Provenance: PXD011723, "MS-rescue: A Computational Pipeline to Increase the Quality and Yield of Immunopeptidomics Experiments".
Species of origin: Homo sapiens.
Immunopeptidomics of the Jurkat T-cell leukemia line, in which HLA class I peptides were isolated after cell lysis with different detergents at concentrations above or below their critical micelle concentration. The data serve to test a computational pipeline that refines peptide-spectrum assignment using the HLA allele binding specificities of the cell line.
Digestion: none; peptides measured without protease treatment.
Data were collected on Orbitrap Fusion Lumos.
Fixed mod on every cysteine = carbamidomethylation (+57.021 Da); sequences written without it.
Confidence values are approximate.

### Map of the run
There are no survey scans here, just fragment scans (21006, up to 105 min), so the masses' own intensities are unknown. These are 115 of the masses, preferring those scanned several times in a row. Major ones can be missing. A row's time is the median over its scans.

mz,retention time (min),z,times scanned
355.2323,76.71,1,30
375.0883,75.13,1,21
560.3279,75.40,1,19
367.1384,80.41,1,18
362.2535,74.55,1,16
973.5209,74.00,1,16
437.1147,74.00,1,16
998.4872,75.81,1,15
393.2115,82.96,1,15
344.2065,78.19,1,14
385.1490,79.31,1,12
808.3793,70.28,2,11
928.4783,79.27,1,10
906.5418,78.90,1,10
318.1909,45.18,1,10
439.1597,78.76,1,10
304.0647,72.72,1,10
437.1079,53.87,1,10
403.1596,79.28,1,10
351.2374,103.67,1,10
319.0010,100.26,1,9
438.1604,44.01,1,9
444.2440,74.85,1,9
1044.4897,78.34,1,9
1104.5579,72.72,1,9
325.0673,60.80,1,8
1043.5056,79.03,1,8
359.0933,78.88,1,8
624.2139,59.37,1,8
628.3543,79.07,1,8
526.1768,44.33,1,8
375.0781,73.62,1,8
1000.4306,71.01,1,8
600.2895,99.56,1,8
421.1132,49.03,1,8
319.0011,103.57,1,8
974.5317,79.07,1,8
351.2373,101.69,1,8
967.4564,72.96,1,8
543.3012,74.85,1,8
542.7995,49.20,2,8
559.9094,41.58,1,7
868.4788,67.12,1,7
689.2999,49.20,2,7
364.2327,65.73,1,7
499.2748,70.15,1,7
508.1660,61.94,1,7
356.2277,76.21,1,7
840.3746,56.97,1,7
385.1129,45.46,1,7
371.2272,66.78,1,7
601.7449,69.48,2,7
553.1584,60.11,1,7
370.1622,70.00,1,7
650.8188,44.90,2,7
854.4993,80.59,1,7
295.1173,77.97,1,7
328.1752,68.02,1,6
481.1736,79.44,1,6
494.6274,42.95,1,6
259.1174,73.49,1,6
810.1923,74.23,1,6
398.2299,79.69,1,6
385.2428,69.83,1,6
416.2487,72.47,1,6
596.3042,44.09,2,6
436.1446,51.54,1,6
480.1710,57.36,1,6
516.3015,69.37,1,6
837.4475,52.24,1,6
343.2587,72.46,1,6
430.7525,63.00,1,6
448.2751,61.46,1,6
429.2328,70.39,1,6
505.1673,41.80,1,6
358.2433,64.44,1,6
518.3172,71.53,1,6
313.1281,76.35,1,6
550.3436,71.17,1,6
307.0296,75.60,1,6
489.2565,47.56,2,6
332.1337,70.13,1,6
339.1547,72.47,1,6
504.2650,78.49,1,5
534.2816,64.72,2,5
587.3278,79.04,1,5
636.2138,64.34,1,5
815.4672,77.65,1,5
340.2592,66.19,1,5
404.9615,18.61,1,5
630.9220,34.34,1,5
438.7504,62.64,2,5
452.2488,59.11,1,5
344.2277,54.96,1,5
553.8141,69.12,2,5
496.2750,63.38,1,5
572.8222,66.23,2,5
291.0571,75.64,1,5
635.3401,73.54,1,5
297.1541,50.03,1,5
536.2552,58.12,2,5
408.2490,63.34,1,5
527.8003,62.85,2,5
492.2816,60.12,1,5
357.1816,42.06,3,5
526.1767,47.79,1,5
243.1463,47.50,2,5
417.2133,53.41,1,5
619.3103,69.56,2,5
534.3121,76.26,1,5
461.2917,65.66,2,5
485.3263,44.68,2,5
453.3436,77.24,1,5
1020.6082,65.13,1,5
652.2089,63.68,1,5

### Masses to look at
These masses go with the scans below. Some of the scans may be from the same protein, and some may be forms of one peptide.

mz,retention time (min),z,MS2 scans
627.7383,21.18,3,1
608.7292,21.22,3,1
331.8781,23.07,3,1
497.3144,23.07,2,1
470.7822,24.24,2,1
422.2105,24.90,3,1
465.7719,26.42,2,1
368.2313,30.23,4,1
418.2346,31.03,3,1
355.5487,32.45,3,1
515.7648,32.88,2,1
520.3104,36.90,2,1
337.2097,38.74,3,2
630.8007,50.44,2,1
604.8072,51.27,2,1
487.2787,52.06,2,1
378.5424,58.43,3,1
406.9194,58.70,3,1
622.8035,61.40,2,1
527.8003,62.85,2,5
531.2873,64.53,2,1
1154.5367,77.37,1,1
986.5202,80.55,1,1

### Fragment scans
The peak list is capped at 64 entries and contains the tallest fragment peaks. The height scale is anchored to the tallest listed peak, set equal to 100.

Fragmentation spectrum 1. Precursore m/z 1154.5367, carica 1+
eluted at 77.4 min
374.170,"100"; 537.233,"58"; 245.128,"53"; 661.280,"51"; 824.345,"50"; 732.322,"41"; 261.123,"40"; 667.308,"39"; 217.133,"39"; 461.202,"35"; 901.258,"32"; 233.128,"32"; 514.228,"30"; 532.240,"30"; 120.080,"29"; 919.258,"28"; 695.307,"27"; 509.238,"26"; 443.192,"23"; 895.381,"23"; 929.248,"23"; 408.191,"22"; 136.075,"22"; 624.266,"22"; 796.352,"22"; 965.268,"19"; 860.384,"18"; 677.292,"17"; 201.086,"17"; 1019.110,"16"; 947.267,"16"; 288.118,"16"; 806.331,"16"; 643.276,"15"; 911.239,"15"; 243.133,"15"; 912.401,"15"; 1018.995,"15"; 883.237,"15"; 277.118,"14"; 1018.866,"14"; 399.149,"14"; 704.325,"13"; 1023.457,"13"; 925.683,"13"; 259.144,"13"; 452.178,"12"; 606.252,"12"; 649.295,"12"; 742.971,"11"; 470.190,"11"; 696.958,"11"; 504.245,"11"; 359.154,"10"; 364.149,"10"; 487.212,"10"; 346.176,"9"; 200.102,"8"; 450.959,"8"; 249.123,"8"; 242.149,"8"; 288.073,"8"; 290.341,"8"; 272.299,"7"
Putative IDs:
- YPFESAEAQL (confident, 99%)
Source protein: Ribonucleoside-diphosphate reductase large subunit (RRM1, P23921)
Marked peaks: [(120.080, "imm. F"), (136.075, "imm. Y"), (233.128, "a_2+"), (242.149, "y_2-H2O+"), (261.123, "b_2+"), (288.118, "int. ESA"), (359.154, "int. SAEA"), (364.149, "int. FES"), (374.170, "int. PFE"), (408.191, "b_3+"), (461.202, "int. PFES"), (509.238, "a_4+"), (532.240, "int. PFESA"), (537.233, "b_4+"), (606.252, "b_5-H2O+"), (624.266, "b_5+"), (661.280, "int. PFESAE"), (667.308, "a_6+"), (677.292, "b_6-H2O+"), (695.307, "b_6+"), (796.352, "a_7+"), (806.331, "b_7-H2O+"), (824.345, "b_7+"), (895.381, "b_8+")]

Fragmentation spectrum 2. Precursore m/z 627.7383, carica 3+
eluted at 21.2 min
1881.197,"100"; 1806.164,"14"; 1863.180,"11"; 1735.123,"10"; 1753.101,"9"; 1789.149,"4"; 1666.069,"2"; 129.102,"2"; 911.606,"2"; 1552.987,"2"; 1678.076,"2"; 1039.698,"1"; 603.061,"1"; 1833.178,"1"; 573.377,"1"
Putative IDs:
- KSIKKTPKKVKKPATAAG (fairly confident, 90%)
Source protein: Histone H1.3 (H1-3, P16402)
Marked peaks: [(911.606, "b_8+"), (1039.698, "b_9+"), (1552.987, "y_15+"), (1666.069, "y_16+"), (1735.123, "b_16+"), (1753.101, "y_17+"), (1789.149, "b_17-NH3+"), (1806.164, "b_17+"), (1881.197, "parent+")]

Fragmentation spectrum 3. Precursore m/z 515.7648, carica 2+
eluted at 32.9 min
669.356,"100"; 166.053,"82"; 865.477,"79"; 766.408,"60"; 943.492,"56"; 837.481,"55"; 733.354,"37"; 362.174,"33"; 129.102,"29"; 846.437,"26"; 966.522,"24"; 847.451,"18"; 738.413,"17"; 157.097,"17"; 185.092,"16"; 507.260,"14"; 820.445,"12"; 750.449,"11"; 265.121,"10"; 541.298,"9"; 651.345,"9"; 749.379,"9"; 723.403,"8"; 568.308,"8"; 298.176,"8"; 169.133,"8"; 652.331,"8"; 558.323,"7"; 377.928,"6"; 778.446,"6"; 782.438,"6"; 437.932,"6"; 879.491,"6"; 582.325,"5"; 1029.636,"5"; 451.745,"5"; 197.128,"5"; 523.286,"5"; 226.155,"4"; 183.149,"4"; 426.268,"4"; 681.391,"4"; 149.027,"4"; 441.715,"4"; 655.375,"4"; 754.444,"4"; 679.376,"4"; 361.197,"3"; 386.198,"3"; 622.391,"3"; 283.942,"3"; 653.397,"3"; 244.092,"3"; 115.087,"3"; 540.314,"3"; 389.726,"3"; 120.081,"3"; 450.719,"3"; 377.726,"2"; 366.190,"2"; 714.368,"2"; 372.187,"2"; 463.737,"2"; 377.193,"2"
Putative IDs:
- SPIKDQPVM(+15.99) (confident, 99%)
Source protein: Fanconi anemia group E protein (FANCE, Q9HB96)
Marked peaks: [(157.097, "a_2+"), (166.053, "y_1+"), (169.133, "int. PV-CO"), (185.092, "b_2+"), (197.128, "int. PV"), (244.092, "int. DQ"), (265.121, "y_2+"), (298.176, "b_3+"), (362.174, "y_3+"), (372.187, "int. KDQ"), (426.268, "b_4+"), (463.737, "y_8-NH3++"), (523.286, "b_5-H2O+"), (541.298, "b_5+"), (582.325, "int. PIKDQ"), (651.345, "b_6-H2O+"), (652.331, "b_6-NH3+"), (669.356, "b_6+"), (679.376, "int. PIKDQP"), (733.354, "y_6+"), (738.413, "a_7+"), (749.379, "b_7-NH3+"), (766.408, "b_7+"), (782.438, "y_7-CH4SO+"), (837.481, "a_8+"), (846.437, "y_7+"), (865.477, "b_8+"), (879.491, "y_8-CH4SO+"), (943.492, "y_8+")]

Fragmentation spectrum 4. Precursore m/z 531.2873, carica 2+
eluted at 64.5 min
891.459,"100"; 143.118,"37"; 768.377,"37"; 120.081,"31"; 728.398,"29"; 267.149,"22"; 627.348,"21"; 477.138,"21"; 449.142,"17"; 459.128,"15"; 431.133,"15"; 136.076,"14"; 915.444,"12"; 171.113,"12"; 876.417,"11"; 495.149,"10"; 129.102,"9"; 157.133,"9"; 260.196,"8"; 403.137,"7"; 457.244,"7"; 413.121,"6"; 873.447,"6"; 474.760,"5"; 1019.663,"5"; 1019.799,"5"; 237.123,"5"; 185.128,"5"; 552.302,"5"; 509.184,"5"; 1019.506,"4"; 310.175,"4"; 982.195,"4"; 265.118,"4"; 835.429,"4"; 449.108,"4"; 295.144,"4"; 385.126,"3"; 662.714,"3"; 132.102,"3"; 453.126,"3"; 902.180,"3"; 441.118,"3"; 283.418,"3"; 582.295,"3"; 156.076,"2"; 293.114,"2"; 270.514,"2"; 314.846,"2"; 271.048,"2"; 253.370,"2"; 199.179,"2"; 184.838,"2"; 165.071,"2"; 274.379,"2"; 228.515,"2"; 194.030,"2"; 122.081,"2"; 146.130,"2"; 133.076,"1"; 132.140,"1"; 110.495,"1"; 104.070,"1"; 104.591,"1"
Putative IDs:
- AVYTGLFYK (confident, 99%)
Source protein: Nucleoside diphosphate-linked moiety X motif 6 (NUDT6, P53370)
Marked peaks: [(120.081, "imm. F"), (129.102, "y_1-H2O+"), (136.076, "imm. Y"), (143.118, "a_2+"), (171.113, "b_2+"), (237.123, "int. YT-CO"), (265.118, "int. YT"), (310.175, "y_2+"), (457.244, "y_3+"), (627.348, "y_5+"), (728.398, "y_6+"), (873.447, "y_7-H2O+"), (891.459, "y_7+")]

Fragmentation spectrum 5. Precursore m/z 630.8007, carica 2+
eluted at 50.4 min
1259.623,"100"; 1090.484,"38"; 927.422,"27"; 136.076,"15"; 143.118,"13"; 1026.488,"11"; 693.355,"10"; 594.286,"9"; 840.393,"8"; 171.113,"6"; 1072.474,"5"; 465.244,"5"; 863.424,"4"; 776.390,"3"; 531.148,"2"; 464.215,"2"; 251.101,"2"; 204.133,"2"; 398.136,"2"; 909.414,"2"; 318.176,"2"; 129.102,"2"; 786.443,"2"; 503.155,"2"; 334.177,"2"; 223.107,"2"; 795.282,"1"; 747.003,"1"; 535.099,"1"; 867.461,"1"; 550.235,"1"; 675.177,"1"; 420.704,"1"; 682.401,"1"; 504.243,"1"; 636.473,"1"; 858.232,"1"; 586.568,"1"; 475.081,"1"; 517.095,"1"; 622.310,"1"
Putative IDs:
- AVYSM(+15.99)VEFNGK (confident, 99%)
Source protein: DNA damage-binding protein 1 (DDB1, Q16531)
Marked peaks: [(129.102, "y_1-H2O+"), (136.076, "imm. Y"), (143.118, "a_2+"), (171.113, "b_2+"), (204.133, "y_2+"), (223.107, "int. YS-CO"), (251.101, "int. YS"), (318.176, "y_3+"), (334.177, "b_3+"), (398.136, "int. YSM(+15.99)"), (420.704, "y_7++"), (464.215, "y_8++"), (465.244, "y_4+"), (504.243, "b_5-CH4SO+"), (550.235, "b_5-H2O+"), (594.286, "y_5+"), (693.355, "y_6+"), (776.390, "y_7-CH4SO+"), (840.393, "y_7+"), (863.424, "y_8-CH4SO+"), (909.414, "y_8-H2O+"), (927.422, "y_8+"), (1026.488, "y_9-CH4SO+"), (1072.474, "y_9-H2O+"), (1090.484, "y_9+")]

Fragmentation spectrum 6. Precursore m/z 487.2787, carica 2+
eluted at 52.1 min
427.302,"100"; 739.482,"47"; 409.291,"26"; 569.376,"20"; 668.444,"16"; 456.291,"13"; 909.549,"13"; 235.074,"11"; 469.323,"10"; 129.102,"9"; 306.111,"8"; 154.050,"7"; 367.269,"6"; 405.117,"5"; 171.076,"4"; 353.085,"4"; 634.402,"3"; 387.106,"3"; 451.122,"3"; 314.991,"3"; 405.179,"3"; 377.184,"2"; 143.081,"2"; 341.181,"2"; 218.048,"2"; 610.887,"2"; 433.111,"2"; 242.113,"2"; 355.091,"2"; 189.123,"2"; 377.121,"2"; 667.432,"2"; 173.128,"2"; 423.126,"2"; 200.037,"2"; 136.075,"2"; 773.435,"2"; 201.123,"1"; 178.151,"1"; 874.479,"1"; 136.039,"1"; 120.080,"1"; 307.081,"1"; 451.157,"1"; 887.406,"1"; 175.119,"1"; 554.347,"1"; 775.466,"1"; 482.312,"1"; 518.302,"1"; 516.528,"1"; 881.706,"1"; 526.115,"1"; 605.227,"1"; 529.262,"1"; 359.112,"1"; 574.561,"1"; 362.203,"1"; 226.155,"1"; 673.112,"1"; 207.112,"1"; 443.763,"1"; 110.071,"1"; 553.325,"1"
Putative IDs:
- SM(+15.99)AVLPLAR (confident, 99%)
Source protein: Unconventional myosin-VIIb (MYO7B, Q6PIF6)
Marked peaks: [(171.076, "b_2-CH4SO+"), (175.119, "y_1+"), (235.074, "b_2+"), (242.113, "b_3-CH4SO+"), (306.111, "b_3+"), (341.181, "b_4-CH4SO+"), (377.184, "a_4+"), (405.179, "b_4+"), (443.763, "y_8++"), (456.291, "y_4+"), (569.376, "y_5+"), (668.444, "y_6+"), (739.482, "y_7+")]

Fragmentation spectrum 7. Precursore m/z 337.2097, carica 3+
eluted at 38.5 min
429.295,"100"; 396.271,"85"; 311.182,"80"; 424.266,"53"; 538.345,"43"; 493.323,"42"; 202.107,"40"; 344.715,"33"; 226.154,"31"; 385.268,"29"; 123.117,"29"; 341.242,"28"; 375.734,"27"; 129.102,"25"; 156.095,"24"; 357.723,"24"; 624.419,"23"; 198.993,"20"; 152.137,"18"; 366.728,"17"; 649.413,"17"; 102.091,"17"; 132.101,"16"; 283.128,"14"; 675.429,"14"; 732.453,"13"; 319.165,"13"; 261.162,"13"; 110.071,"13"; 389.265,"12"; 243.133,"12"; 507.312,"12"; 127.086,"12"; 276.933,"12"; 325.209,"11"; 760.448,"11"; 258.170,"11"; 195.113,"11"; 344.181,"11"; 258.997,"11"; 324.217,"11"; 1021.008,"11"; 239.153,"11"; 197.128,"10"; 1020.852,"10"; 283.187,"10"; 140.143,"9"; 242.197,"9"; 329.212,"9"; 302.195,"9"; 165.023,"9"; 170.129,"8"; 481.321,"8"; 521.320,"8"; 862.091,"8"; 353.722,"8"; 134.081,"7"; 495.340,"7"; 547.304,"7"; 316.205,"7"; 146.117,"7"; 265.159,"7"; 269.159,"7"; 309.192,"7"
Putative IDs:
- GPRLPKTQL (confident, 99%)
Source protein: Unconventional myosin-VIIb (MYO7B, Q6PIF6)
Marked peaks: [(127.086, "a_2+"), (132.101, "y_1+"), (156.095, "b_3++"), (243.133, "y_2-NH3+"), (261.162, "b_5++"), (283.187, "a_3+"), (311.182, "b_3+"), (316.205, "b_6-H2O++"), (325.209, "b_6++"), (344.181, "y_3-NH3+"), (366.728, "b_7-H2O++"), (375.734, "b_7++"), (396.271, "a_4+"), (424.266, "b_4+"), (493.323, "a_5+"), (495.340, "int. RLPK"), (521.320, "b_5+"), (649.413, "b_6+"), (732.453, "b_7-H2O+")]

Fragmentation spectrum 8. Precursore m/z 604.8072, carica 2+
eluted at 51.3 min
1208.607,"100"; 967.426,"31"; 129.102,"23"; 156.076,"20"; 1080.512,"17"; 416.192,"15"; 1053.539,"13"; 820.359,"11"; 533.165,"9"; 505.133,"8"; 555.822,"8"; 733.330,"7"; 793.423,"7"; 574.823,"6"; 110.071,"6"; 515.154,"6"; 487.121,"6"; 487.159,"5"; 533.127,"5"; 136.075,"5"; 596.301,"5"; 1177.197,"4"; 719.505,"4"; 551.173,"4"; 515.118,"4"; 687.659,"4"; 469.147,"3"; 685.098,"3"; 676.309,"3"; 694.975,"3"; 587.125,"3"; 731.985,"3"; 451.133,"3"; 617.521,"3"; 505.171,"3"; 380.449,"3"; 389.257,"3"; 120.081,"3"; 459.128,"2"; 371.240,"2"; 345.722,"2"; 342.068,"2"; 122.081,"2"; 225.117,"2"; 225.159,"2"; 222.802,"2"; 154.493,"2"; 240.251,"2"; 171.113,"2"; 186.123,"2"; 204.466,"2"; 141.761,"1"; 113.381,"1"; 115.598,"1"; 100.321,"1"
Putative IDs:
- KLFSGPYPYH (confident, 99%)
Source protein: F-box only protein 38 (FBXO38, Q6PIJ6)
Marked peaks: [(110.071, "imm. H"), (120.081, "imm. F"), (136.075, "imm. Y"), (156.076, "y_1+"), (225.159, "b_2-NH3+"), (371.240, "b_3-H2O+"), (389.257, "b_3+"), (416.192, "y_3+"), (676.309, "y_5+"), (733.330, "y_6+"), (793.423, "b_7+"), (820.359, "y_7+"), (967.426, "y_8+"), (1053.539, "b_9+"), (1080.512, "y_9+"), (1208.607, "parent+")]

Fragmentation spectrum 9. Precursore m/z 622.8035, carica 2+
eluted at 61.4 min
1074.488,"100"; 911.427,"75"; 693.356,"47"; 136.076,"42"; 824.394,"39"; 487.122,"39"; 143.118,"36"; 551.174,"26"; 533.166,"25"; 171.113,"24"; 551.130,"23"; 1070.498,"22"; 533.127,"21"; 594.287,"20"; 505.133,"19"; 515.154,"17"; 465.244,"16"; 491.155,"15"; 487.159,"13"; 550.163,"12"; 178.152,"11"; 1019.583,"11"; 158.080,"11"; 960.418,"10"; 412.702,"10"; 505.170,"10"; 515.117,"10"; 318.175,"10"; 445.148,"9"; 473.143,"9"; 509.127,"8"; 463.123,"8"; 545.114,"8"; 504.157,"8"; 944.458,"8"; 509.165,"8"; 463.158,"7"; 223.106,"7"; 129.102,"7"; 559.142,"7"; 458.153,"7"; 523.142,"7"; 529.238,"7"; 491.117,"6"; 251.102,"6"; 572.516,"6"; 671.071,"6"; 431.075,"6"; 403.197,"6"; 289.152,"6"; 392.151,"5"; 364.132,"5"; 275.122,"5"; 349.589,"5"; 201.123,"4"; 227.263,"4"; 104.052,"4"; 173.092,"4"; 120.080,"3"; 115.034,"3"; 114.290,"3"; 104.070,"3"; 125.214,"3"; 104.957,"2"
Against scan 5, the neutral mass is about 15.99 Da lighter. The peaks in common include scan 5's b_2+, y_3+, y_4+, y_5+ and y_6+. Shifted by that mass, divided by the ion's charge: scan 5's y_7+ to 824.394, y_7++ to 412.702, y_8+ to 911.427, y_9+ to 1074.488.
Putative IDs:
- AVYSMVEFNGK (confident, 99%)
Source protein: DNA damage-binding protein 1 (DDB1, Q16531)
Marked peaks: [(104.052, "imm. M"), (120.080, "imm. F"), (129.102, "y_1-H2O+"), (136.076, "imm. Y"), (143.118, "a_2+"), (171.113, "b_2+"), (223.106, "int. YS-CO"), (251.102, "int. YS"), (318.175, "y_3+"), (403.197, "b_4-H2O+"), (412.702, "y_7++"), (465.244, "y_4+"), (529.238, "y_9-NH3++"), (594.287, "y_5+"), (693.356, "y_6+"), (824.394, "y_7+"), (911.427, "y_8+"), (1074.488, "y_9+")]

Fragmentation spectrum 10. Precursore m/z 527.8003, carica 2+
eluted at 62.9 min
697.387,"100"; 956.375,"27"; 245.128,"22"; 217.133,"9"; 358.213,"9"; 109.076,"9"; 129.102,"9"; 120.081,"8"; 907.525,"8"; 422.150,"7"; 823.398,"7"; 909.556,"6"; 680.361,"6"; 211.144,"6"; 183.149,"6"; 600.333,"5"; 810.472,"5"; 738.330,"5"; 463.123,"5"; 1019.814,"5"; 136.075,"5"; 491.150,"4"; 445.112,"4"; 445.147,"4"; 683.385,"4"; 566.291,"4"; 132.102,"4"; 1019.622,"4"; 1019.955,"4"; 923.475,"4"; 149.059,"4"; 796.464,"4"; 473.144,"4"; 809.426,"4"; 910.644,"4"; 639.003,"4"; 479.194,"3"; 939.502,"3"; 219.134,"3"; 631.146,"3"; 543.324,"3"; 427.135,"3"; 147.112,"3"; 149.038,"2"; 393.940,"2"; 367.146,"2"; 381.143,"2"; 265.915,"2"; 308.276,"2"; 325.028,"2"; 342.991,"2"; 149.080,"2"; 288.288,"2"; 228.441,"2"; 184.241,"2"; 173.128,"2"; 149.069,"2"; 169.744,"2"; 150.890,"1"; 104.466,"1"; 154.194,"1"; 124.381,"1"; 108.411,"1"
Putative IDs:
- FPIPPENKL (confident, 99%)
Source protein: F-box only protein 38 (FBXO38, Q6PIJ6)
Marked peaks: [(120.081, "imm. F"), (132.102, "y_1+"), (183.149, "int. PI-CO"), (211.144, "int. PI"), (217.133, "a_2+"), (245.128, "b_2+"), (358.213, "b_3+"), (566.291, "int. PPENK"), (600.333, "y_5+"), (680.361, "y_6-NH3+"), (697.387, "y_6+"), (810.472, "y_7+"), (907.525, "y_8+")]

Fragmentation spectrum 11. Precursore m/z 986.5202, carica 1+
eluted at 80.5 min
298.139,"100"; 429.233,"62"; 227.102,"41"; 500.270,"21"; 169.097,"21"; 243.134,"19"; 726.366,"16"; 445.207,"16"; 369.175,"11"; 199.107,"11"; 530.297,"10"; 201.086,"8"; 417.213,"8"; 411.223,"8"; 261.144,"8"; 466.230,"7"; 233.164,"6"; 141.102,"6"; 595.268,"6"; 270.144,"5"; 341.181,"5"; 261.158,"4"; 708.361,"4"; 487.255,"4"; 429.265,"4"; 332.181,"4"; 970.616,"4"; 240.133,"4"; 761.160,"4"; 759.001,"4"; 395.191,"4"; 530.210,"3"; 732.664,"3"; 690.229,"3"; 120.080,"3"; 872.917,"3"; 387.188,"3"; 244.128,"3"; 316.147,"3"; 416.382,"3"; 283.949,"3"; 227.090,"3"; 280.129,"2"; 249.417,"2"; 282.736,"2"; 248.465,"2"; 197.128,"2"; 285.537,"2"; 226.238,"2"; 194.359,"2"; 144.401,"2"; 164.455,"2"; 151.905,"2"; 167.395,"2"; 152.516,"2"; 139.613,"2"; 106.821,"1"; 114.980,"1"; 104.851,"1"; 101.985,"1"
Putative IDs:
- FLPEAPAEL (confident, 99%)
Source protein: DNA replication licensing factor MCM2 (MCM2, P49736)
Marked peaks: [(120.080, "imm. F"), (233.164, "a_2+"), (240.133, "int. APA"), (243.134, "y_2-H2O+"), (261.144, "y_2+"), (261.158, "b_2+"), (280.129, "int. PEA-H2O"), (298.139, "int. PEA"), (332.181, "y_3+"), (369.175, "int. EAPA"), (395.191, "int. PEAP"), (411.223, "y_4-H2O+"), (429.233, "y_4+"), (466.230, "int. PEAPA"), (487.255, "b_4+"), (500.270, "y_5+"), (595.268, "int. PEAPAE"), (726.366, "y_7+")]

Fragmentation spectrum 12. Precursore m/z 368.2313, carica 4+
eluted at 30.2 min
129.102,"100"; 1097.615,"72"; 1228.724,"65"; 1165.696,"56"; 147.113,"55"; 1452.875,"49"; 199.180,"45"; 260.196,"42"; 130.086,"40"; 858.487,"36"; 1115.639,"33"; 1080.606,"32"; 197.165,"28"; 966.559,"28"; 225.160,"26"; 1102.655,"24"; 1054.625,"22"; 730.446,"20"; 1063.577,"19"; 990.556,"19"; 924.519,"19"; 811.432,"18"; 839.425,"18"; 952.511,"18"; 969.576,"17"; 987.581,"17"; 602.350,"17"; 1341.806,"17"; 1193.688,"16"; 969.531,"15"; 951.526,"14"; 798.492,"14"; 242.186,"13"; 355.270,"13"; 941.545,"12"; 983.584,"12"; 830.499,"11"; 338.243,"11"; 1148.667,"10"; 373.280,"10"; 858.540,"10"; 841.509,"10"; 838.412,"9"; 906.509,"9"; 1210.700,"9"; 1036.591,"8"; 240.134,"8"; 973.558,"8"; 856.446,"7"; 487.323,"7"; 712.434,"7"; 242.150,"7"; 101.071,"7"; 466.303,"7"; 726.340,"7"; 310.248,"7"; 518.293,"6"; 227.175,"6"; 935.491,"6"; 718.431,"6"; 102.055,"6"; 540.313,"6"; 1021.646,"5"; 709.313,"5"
Putative IDs:
- KLIQEKKDNLLK (confident, 99%)
Source protein: Kinetochore protein Spc25 (SPC25, Q9HBM1)
Marked peaks: [(101.071, "imm. Q"), (102.055, "imm. E"), (129.102, "y_1-H2O+"), (130.086, "y_1-NH3+"), (147.113, "y_1+"), (199.180, "int. LI-CO"), (225.160, "b_2-NH3+"), (227.175, "int. LI"), (242.150, "int. IQ"), (242.186, "b_2+"), (260.196, "y_2+"), (338.243, "b_3-NH3+"), (355.270, "b_3+"), (373.280, "y_3+"), (466.303, "b_4-NH3+"), (487.323, "y_4+"), (540.313, "b_9-H2O++"), (602.350, "y_5+"), (712.434, "y_6-H2O+"), (730.446, "y_6+"), (841.509, "y_7-NH3+"), (858.540, "y_7+"), (966.559, "b_8-NH3+"), (969.576, "y_8-H2O+"), (983.584, "b_8+"), (987.581, "y_8+"), (1080.606, "b_9-NH3+"), (1115.639, "y_9+"), (1193.688, "b_10-NH3+"), (1228.724, "y_10+"), (1341.806, "y_11+")]

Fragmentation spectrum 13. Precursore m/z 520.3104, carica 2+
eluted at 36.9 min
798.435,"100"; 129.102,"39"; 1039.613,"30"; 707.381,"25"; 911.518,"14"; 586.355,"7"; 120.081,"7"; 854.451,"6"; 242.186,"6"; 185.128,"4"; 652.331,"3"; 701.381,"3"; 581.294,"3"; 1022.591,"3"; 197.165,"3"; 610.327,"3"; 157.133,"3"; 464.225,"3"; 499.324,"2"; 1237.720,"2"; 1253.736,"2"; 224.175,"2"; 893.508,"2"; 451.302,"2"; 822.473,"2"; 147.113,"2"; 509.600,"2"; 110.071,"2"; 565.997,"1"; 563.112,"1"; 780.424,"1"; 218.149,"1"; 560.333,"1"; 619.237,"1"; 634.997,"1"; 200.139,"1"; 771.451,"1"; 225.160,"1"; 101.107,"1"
Putative IDs:
- KLPDSPALAK (confident, 99%)
Source protein: Stromal interaction molecule 1 (STIM1, Q13586)
Marked peaks: [(101.107, "a_1+"), (129.102, "y_1-H2O+"), (147.113, "y_1+"), (157.133, "int. AL-CO"), (185.128, "int. AL"), (200.139, "y_2-H2O+"), (218.149, "y_2+"), (224.175, "b_2-H2O+"), (225.160, "b_2-NH3+"), (242.186, "b_2+"), (499.324, "y_5+"), (581.294, "int. PDSPAL"), (586.355, "y_6+"), (701.381, "y_7+"), (780.424, "y_8-H2O+"), (798.435, "y_8+"), (822.473, "b_8+"), (893.508, "b_9+"), (911.518, "y_9+"), (1039.613, "parent+")]

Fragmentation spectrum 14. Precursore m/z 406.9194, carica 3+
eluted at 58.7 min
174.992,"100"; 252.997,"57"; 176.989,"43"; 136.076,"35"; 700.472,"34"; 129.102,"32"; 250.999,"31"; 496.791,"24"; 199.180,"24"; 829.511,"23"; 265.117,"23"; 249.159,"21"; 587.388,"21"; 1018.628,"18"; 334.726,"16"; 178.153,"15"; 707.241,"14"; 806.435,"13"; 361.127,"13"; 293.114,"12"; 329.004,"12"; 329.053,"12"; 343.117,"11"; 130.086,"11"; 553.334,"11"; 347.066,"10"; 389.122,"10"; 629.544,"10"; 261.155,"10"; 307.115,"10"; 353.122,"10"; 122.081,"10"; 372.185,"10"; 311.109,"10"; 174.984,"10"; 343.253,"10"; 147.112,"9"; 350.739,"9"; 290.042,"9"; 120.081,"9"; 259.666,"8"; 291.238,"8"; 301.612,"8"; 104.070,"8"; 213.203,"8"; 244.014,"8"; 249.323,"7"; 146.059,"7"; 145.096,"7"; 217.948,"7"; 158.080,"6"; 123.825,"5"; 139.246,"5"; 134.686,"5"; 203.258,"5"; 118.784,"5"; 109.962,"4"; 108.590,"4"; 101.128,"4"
Putative IDs:
- LLYEIGKLAAK (confident, 99%)
Source protein: Hydroxylysine kinase (HYKK, A2RU49)
Marked peaks: [(129.102, "y_1-H2O+"), (130.086, "y_1-NH3+"), (136.076, "imm. Y"), (145.096, "y_3++"), (147.112, "y_1+"), (199.180, "a_2+"), (350.739, "y_7++"), (496.791, "y_9++"), (553.334, "y_10++"), (587.388, "y_6+"), (700.472, "y_7+"), (829.511, "y_8+")]

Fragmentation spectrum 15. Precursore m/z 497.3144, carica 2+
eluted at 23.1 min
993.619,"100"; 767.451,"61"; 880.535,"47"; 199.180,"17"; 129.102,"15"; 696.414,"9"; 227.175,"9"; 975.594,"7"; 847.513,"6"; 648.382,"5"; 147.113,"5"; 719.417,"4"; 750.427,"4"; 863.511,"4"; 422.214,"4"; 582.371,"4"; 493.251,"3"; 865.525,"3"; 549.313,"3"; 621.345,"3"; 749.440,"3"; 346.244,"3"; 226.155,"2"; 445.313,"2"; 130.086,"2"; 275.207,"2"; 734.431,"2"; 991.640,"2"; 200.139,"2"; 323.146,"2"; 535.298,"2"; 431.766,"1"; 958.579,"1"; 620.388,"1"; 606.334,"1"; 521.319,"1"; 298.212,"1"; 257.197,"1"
Putative IDs:
- ILANHVAKK (confident, 99%)
Source protein: DNA replication licensing factor MCM2 (MCM2, P49736)
Marked peaks: [(129.102, "y_1-H2O+"), (130.086, "y_1-NH3+"), (147.113, "y_1+"), (199.180, "a_2+"), (200.139, "int. AK"), (227.175, "b_2+"), (257.197, "y_2-H2O+"), (275.207, "y_2+"), (298.212, "b_3+"), (323.146, "int. ANH"), (346.244, "y_3+"), (422.214, "int. ANHV"), (445.313, "y_4+"), (521.319, "a_5+"), (549.313, "b_5+"), (582.371, "y_5+"), (620.388, "a_6+"), (648.382, "b_6+"), (696.414, "y_6+"), (719.417, "b_7+"), (750.427, "y_7-NH3+"), (767.451, "y_7+"), (847.513, "b_8+"), (863.511, "y_8-NH3+"), (880.535, "y_8+"), (993.619, "parent+")]

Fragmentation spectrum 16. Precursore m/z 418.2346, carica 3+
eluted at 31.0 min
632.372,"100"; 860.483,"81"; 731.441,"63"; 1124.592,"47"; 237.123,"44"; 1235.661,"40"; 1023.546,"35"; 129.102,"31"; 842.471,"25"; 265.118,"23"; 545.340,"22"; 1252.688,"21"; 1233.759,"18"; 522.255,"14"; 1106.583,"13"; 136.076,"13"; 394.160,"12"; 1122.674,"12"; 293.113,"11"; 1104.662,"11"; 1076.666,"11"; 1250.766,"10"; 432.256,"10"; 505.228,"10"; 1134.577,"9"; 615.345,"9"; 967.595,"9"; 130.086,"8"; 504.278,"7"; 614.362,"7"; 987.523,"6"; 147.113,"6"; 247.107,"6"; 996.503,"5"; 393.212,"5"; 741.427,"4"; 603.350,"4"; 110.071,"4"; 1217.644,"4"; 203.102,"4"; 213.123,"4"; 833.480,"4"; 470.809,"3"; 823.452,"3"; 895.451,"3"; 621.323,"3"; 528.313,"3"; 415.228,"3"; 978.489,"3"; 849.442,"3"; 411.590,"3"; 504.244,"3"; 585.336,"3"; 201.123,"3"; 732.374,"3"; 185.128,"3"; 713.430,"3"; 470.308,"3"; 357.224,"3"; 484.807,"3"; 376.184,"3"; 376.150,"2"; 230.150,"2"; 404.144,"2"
Putative IDs:
- KTYEVSLREK (confident, 99%)
Source protein: DNA damage-binding protein 1 (DDB1, Q16531)
Marked peaks: [(129.102, "y_1-H2O+"), (130.086, "y_1-NH3+"), (136.076, "imm. Y"), (147.113, "y_1+"), (201.123, "int. SL"), (213.123, "b_2-NH3+"), (230.150, "b_2+"), (237.123, "int. TY-CO"), (247.107, "int. TY-H2O"), (265.118, "int. TY"), (293.113, "int. YE"), (357.224, "int. SLR"), (376.150, "int. TYE-H2O"), (376.184, "b_3-NH3+"), (393.212, "b_3+"), (394.160, "int. TYE"), (415.228, "y_3-NH3+"), (432.256, "y_3+"), (504.244, "b_4-H2O+"), (505.228, "b_4-NH3+"), (522.255, "b_4+"), (528.313, "y_4-NH3+"), (545.340, "y_4+"), (614.362, "y_5-H2O+"), (615.345, "y_5-NH3+"), (621.323, "b_5+"), (632.372, "y_5+"), (713.430, "y_6-H2O+"), (731.441, "y_6+"), (842.471, "y_7-H2O+"), (860.483, "y_7+"), (1023.546, "y_8+"), (1106.583, "b_9+"), (1124.592, "y_9+"), (1252.688, "parent+")]

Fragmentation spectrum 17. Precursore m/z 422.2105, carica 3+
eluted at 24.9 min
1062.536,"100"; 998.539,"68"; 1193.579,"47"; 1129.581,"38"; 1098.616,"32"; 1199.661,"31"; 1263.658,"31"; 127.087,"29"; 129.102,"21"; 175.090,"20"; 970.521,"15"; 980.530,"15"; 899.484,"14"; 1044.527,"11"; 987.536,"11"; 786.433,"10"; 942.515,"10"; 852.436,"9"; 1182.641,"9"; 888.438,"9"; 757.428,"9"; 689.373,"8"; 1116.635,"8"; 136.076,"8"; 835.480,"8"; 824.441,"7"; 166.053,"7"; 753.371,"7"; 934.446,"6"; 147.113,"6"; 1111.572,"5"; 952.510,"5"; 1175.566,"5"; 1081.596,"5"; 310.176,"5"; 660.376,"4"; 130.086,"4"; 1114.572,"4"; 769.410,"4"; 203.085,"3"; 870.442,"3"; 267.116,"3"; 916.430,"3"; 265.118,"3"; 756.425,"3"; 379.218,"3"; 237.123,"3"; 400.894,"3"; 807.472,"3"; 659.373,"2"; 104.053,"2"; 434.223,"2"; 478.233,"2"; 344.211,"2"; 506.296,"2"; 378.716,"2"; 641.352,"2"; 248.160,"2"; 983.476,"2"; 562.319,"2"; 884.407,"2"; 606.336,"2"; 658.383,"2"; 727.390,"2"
Putative IDs:
- AMYSRKAM(+15.99)YK (confident, 99%)
Source protein: Large ribosomal subunit protein eL6 (RPL6, Q02878)
Marked peaks: [(104.053, "imm. M"), (129.102, "y_1-H2O+"), (130.086, "y_1-NH3+"), (136.076, "imm. Y"), (147.113, "y_1+"), (175.090, "a_2+"), (203.085, "b_2+"), (310.176, "y_2+"), (478.233, "b_8++"), (835.480, "y_7-CH4SO+"), (899.484, "y_7+"), (998.539, "y_8-CH4SO+"), (1044.527, "y_8-H2O+"), (1062.536, "y_8+"), (1129.581, "y_9-CH4SO+"), (1175.566, "y_9-H2O+"), (1193.579, "y_9+")]
Probable second peptide in the scan: KTYIPPKGETK/3 at m/z 421.24, with y_2+ 248.160, y_4+ 434.223, b_4+ 506.296, y_5+ 562.319, y_6+ 659.373, y_7+ 756.425

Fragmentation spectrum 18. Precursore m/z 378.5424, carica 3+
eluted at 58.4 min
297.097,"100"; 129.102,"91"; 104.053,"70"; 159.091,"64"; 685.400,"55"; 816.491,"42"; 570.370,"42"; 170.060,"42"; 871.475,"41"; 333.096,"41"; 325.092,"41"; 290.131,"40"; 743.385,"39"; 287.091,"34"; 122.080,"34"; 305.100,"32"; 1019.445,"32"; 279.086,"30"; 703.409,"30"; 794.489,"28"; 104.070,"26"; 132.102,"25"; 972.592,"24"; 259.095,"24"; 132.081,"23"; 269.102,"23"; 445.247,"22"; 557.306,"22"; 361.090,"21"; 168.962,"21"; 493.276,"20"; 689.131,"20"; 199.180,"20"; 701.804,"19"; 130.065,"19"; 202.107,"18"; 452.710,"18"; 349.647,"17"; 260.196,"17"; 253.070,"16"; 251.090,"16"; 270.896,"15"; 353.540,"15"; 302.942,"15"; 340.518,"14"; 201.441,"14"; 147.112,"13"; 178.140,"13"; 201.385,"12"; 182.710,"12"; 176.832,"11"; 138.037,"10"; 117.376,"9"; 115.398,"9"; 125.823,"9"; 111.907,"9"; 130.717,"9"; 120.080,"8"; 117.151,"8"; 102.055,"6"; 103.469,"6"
Putative IDs: no confident match

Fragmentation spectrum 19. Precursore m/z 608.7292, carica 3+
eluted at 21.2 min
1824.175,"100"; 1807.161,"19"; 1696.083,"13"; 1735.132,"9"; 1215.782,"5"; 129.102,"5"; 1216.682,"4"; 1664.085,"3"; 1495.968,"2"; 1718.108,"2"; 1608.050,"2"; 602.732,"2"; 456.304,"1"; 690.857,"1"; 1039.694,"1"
Against scan 2, the neutral mass is about 57.03 Da lighter. Recurring here: that scan's b_9+ and b_16+. Shifted by that mass: that scan's y_15+ to 1495.968 (y_14+ here), y_17+ to 1696.083 (y_16+ here).
Putative IDs:
- KSIKKTPKKVKKPATAA (fairly confident, 90%)
Source protein: Histone H1.3 (H1-3, P16402)
Marked peaks: [(456.304, "b_8++"), (602.732, "parent-H2O+++"), (1039.694, "b_9+"), (1495.968, "y_14+"), (1664.085, "b_15+"), (1696.083, "y_16+"), (1718.108, "b_16-NH3+"), (1735.132, "b_16+"), (1824.175, "parent+")]

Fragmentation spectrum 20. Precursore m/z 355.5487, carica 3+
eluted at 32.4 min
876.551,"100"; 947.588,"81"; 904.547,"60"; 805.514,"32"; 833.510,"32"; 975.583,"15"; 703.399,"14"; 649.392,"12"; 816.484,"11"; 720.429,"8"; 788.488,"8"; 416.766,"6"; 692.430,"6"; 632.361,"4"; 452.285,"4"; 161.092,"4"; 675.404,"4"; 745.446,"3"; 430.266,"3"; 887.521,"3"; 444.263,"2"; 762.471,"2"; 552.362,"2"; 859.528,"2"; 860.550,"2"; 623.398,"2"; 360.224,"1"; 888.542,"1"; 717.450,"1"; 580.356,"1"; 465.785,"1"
Putative IDs:
- APRAPRALAAA (leaning, 80%)
- PRAPRALAAAA (doubtful, 20%)
Different peptides fit this precursor.
Source protein: Tricarboxylate transport protein, mitochondrial (SLC25A1, P53007), if the peptide is right
Marked peaks, taking the likeliest candidate: [(161.092, "y_2+"), (444.263, "b_9-NH3++"), (580.356, "int. PRALAA"), (632.361, "b_6-NH3+"), (649.392, "b_6+"), (692.430, "a_7+"), (703.399, "b_7-NH3+"), (720.429, "b_7+"), (805.514, "a_8+"), (816.484, "b_8-NH3+"), (833.510, "b_8+"), (876.551, "a_9+"), (887.521, "b_9-NH3+"), (904.547, "b_9+"), (947.588, "a_10+"), (975.583, "b_10+")]

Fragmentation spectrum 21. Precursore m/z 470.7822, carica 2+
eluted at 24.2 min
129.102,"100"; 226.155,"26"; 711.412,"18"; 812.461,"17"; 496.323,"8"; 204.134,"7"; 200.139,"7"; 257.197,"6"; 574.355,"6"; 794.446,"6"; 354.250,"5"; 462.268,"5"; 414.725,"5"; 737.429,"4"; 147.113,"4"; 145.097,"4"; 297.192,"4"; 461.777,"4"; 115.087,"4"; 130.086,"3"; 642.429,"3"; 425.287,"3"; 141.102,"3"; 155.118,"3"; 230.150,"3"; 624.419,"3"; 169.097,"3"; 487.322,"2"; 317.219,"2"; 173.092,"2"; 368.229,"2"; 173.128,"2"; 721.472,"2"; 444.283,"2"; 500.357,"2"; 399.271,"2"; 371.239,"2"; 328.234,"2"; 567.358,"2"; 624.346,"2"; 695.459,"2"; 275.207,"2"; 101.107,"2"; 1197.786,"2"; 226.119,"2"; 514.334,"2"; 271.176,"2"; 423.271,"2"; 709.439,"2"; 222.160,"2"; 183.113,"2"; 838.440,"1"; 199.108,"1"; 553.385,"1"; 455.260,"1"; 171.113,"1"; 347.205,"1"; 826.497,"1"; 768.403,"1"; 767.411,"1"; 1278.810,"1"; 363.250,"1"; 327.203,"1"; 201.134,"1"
Putative IDs:
- KTHSGILGK (confident, 99%)
Source protein: E3 ubiquitin-protein ligase MYCBP2 (MYCBP2, O75592)
Marked peaks: [(101.107, "a_1+"), (129.102, "y_1-H2O+"), (130.086, "y_1-NH3+"), (147.113, "y_1+"), (204.134, "y_2+"), (230.150, "b_2+"), (317.219, "y_3+"), (347.205, "y_7-H2O++"), (461.777, "parent-H2O++"), (462.268, "parent-NH3++"), (487.322, "y_5+"), (574.355, "y_6+"), (624.346, "b_6+"), (709.439, "a_7+"), (711.412, "y_7+"), (737.429, "b_7+"), (794.446, "b_8+"), (812.461, "y_8+")]

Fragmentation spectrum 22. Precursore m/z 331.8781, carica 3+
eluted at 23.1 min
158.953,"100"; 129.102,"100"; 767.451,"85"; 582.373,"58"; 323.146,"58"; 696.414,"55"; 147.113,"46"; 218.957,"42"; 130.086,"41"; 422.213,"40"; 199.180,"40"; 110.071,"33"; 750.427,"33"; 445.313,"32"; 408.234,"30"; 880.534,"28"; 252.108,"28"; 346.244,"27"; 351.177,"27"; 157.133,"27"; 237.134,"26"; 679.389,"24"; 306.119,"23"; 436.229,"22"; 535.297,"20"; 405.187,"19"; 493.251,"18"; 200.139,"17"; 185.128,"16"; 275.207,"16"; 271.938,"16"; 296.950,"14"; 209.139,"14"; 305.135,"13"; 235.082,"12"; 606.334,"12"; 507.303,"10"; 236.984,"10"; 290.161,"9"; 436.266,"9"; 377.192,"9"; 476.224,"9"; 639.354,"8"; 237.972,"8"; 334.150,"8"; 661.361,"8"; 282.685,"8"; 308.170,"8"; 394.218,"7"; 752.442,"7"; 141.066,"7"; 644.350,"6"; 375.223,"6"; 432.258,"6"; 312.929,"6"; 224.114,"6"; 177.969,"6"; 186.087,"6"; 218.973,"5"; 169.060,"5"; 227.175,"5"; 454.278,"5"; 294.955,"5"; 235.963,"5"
The same neutral mass as scan 15, at another charge and at about the same time. The peaks in common include that scan's y_1+, y_2+, y_3+, y_4+, y_5+, y_6+, y_7+ and y_8+.
Putative IDs:
- ILANHVAKK (confident, 99%)
Source protein: DNA replication licensing factor MCM2 (MCM2, P49736)
Marked peaks: [(110.071, "imm. H"), (129.102, "y_1-H2O+"), (130.086, "y_1-NH3+"), (147.113, "y_1+"), (199.180, "a_2+"), (227.175, "b_2+"), (275.207, "y_2+"), (308.170, "int. HVA"), (323.146, "int. ANH"), (346.244, "y_3+"), (351.177, "int. NHV"), (422.213, "int. ANHV"), (432.258, "y_8-NH3++"), (436.229, "int. LANH"), (436.266, "int. HVAK"), (445.313, "y_4+"), (582.373, "y_5+"), (679.389, "y_6-NH3+"), (696.414, "y_6+"), (750.427, "y_7-NH3+"), (767.451, "y_7+"), (880.534, "y_8+")]

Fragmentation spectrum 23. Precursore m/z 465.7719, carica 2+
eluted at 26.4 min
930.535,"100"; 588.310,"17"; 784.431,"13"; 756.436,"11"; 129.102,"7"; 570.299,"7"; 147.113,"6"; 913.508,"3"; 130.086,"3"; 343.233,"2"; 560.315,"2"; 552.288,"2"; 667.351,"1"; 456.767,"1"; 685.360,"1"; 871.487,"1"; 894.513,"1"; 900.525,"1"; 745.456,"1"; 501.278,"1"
Putative IDs:
- RSLGSSPVK (confident, 99%)
Source protein: Retroelement silencing factor 1 (RESF1, Q9HCM1)
Marked peaks: [(129.102, "y_1-H2O+"), (130.086, "y_1-NH3+"), (147.113, "y_1+"), (343.233, "y_3+"), (456.767, "parent-H2O++"), (501.278, "b_5+"), (560.315, "a_6+"), (570.299, "b_6-H2O+"), (588.310, "b_6+"), (667.351, "b_7-H2O+"), (685.360, "b_7+"), (756.436, "a_8+"), (784.431, "b_8+"), (930.535, "parent+")]

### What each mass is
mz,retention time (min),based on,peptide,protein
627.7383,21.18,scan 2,KSIKKTPKKVKKPATAAG,H1-3
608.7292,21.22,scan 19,KSIKKTPKKVKKPATAA,H1-3
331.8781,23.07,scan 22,ILANHVAKK,MCM2
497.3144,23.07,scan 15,ILANHVAKK,MCM2
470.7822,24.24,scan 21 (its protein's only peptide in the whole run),KTHSGILGK,MYCBP2 (rests on one peptide)
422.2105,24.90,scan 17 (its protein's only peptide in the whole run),AMYSRKAM(+15.99)YK,RPL6 (rests on one peptide)
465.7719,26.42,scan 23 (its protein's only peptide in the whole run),RSLGSSPVK,RESF1 (rests on one peptide)
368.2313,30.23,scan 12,KLIQEKKDNLLK,SPC25
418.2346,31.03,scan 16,KTYEVSLREK,DDB1
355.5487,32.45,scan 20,APRAPRALAAA (uncertain),"SLC25A1, if the peptide is right"
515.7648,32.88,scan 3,SPIKDQPVM(+15.99),FANCE
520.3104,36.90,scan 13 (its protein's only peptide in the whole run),KLPDSPALAK,STIM1 (rests on one peptide)
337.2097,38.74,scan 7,GPRLPKTQL,MYO7B
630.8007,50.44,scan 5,AVYSM(+15.99)VEFNGK,DDB1
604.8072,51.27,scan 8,KLFSGPYPYH,FBXO38
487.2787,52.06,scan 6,SM(+15.99)AVLPLAR,MYO7B
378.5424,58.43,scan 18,unknown,-
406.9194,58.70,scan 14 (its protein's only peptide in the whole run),LLYEIGKLAAK,HYKK (rests on one peptide)
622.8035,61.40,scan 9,AVYSMVEFNGK,DDB1
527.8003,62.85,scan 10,FPIPPENKL,FBXO38
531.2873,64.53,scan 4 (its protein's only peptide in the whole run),AVYTGLFYK,NUDT6 (rests on one peptide)
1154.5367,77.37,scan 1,YPFESAEAQL,RRM1
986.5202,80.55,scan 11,FLPEAPAEL,MCM2

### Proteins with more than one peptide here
- Scans 2 and 19: 2 peptides of Histone H1.3 (H1-3, P16402). These scans cover residues 150-167 of its 221 residues.
- Scans 5, 9 and 16: 2 peptides of DNA damage-binding protein 1 (DDB1, Q16531). These scans cover residues 191-200 and 869-879 of its 1140 residues.
- Scans 6 and 7: 2 peptides of Unconventional myosin-VIIb (MYO7B, Q6PIF6). These scans cover residues 1419-1427 and 1628-1636 of its 2116 residues.
- Scans 8 and 10: 2 peptides of F-box only protein 38 (FBXO38, Q6PIJ6). These scans cover residues 175-183 and 1017-1026 of its 1188 residues.
- Scans 11, 15 and 22: 2 peptides of DNA replication licensing factor MCM2 (MCM2, P49736). These scans cover residues 247-255 and 439-447 of its 904 residues.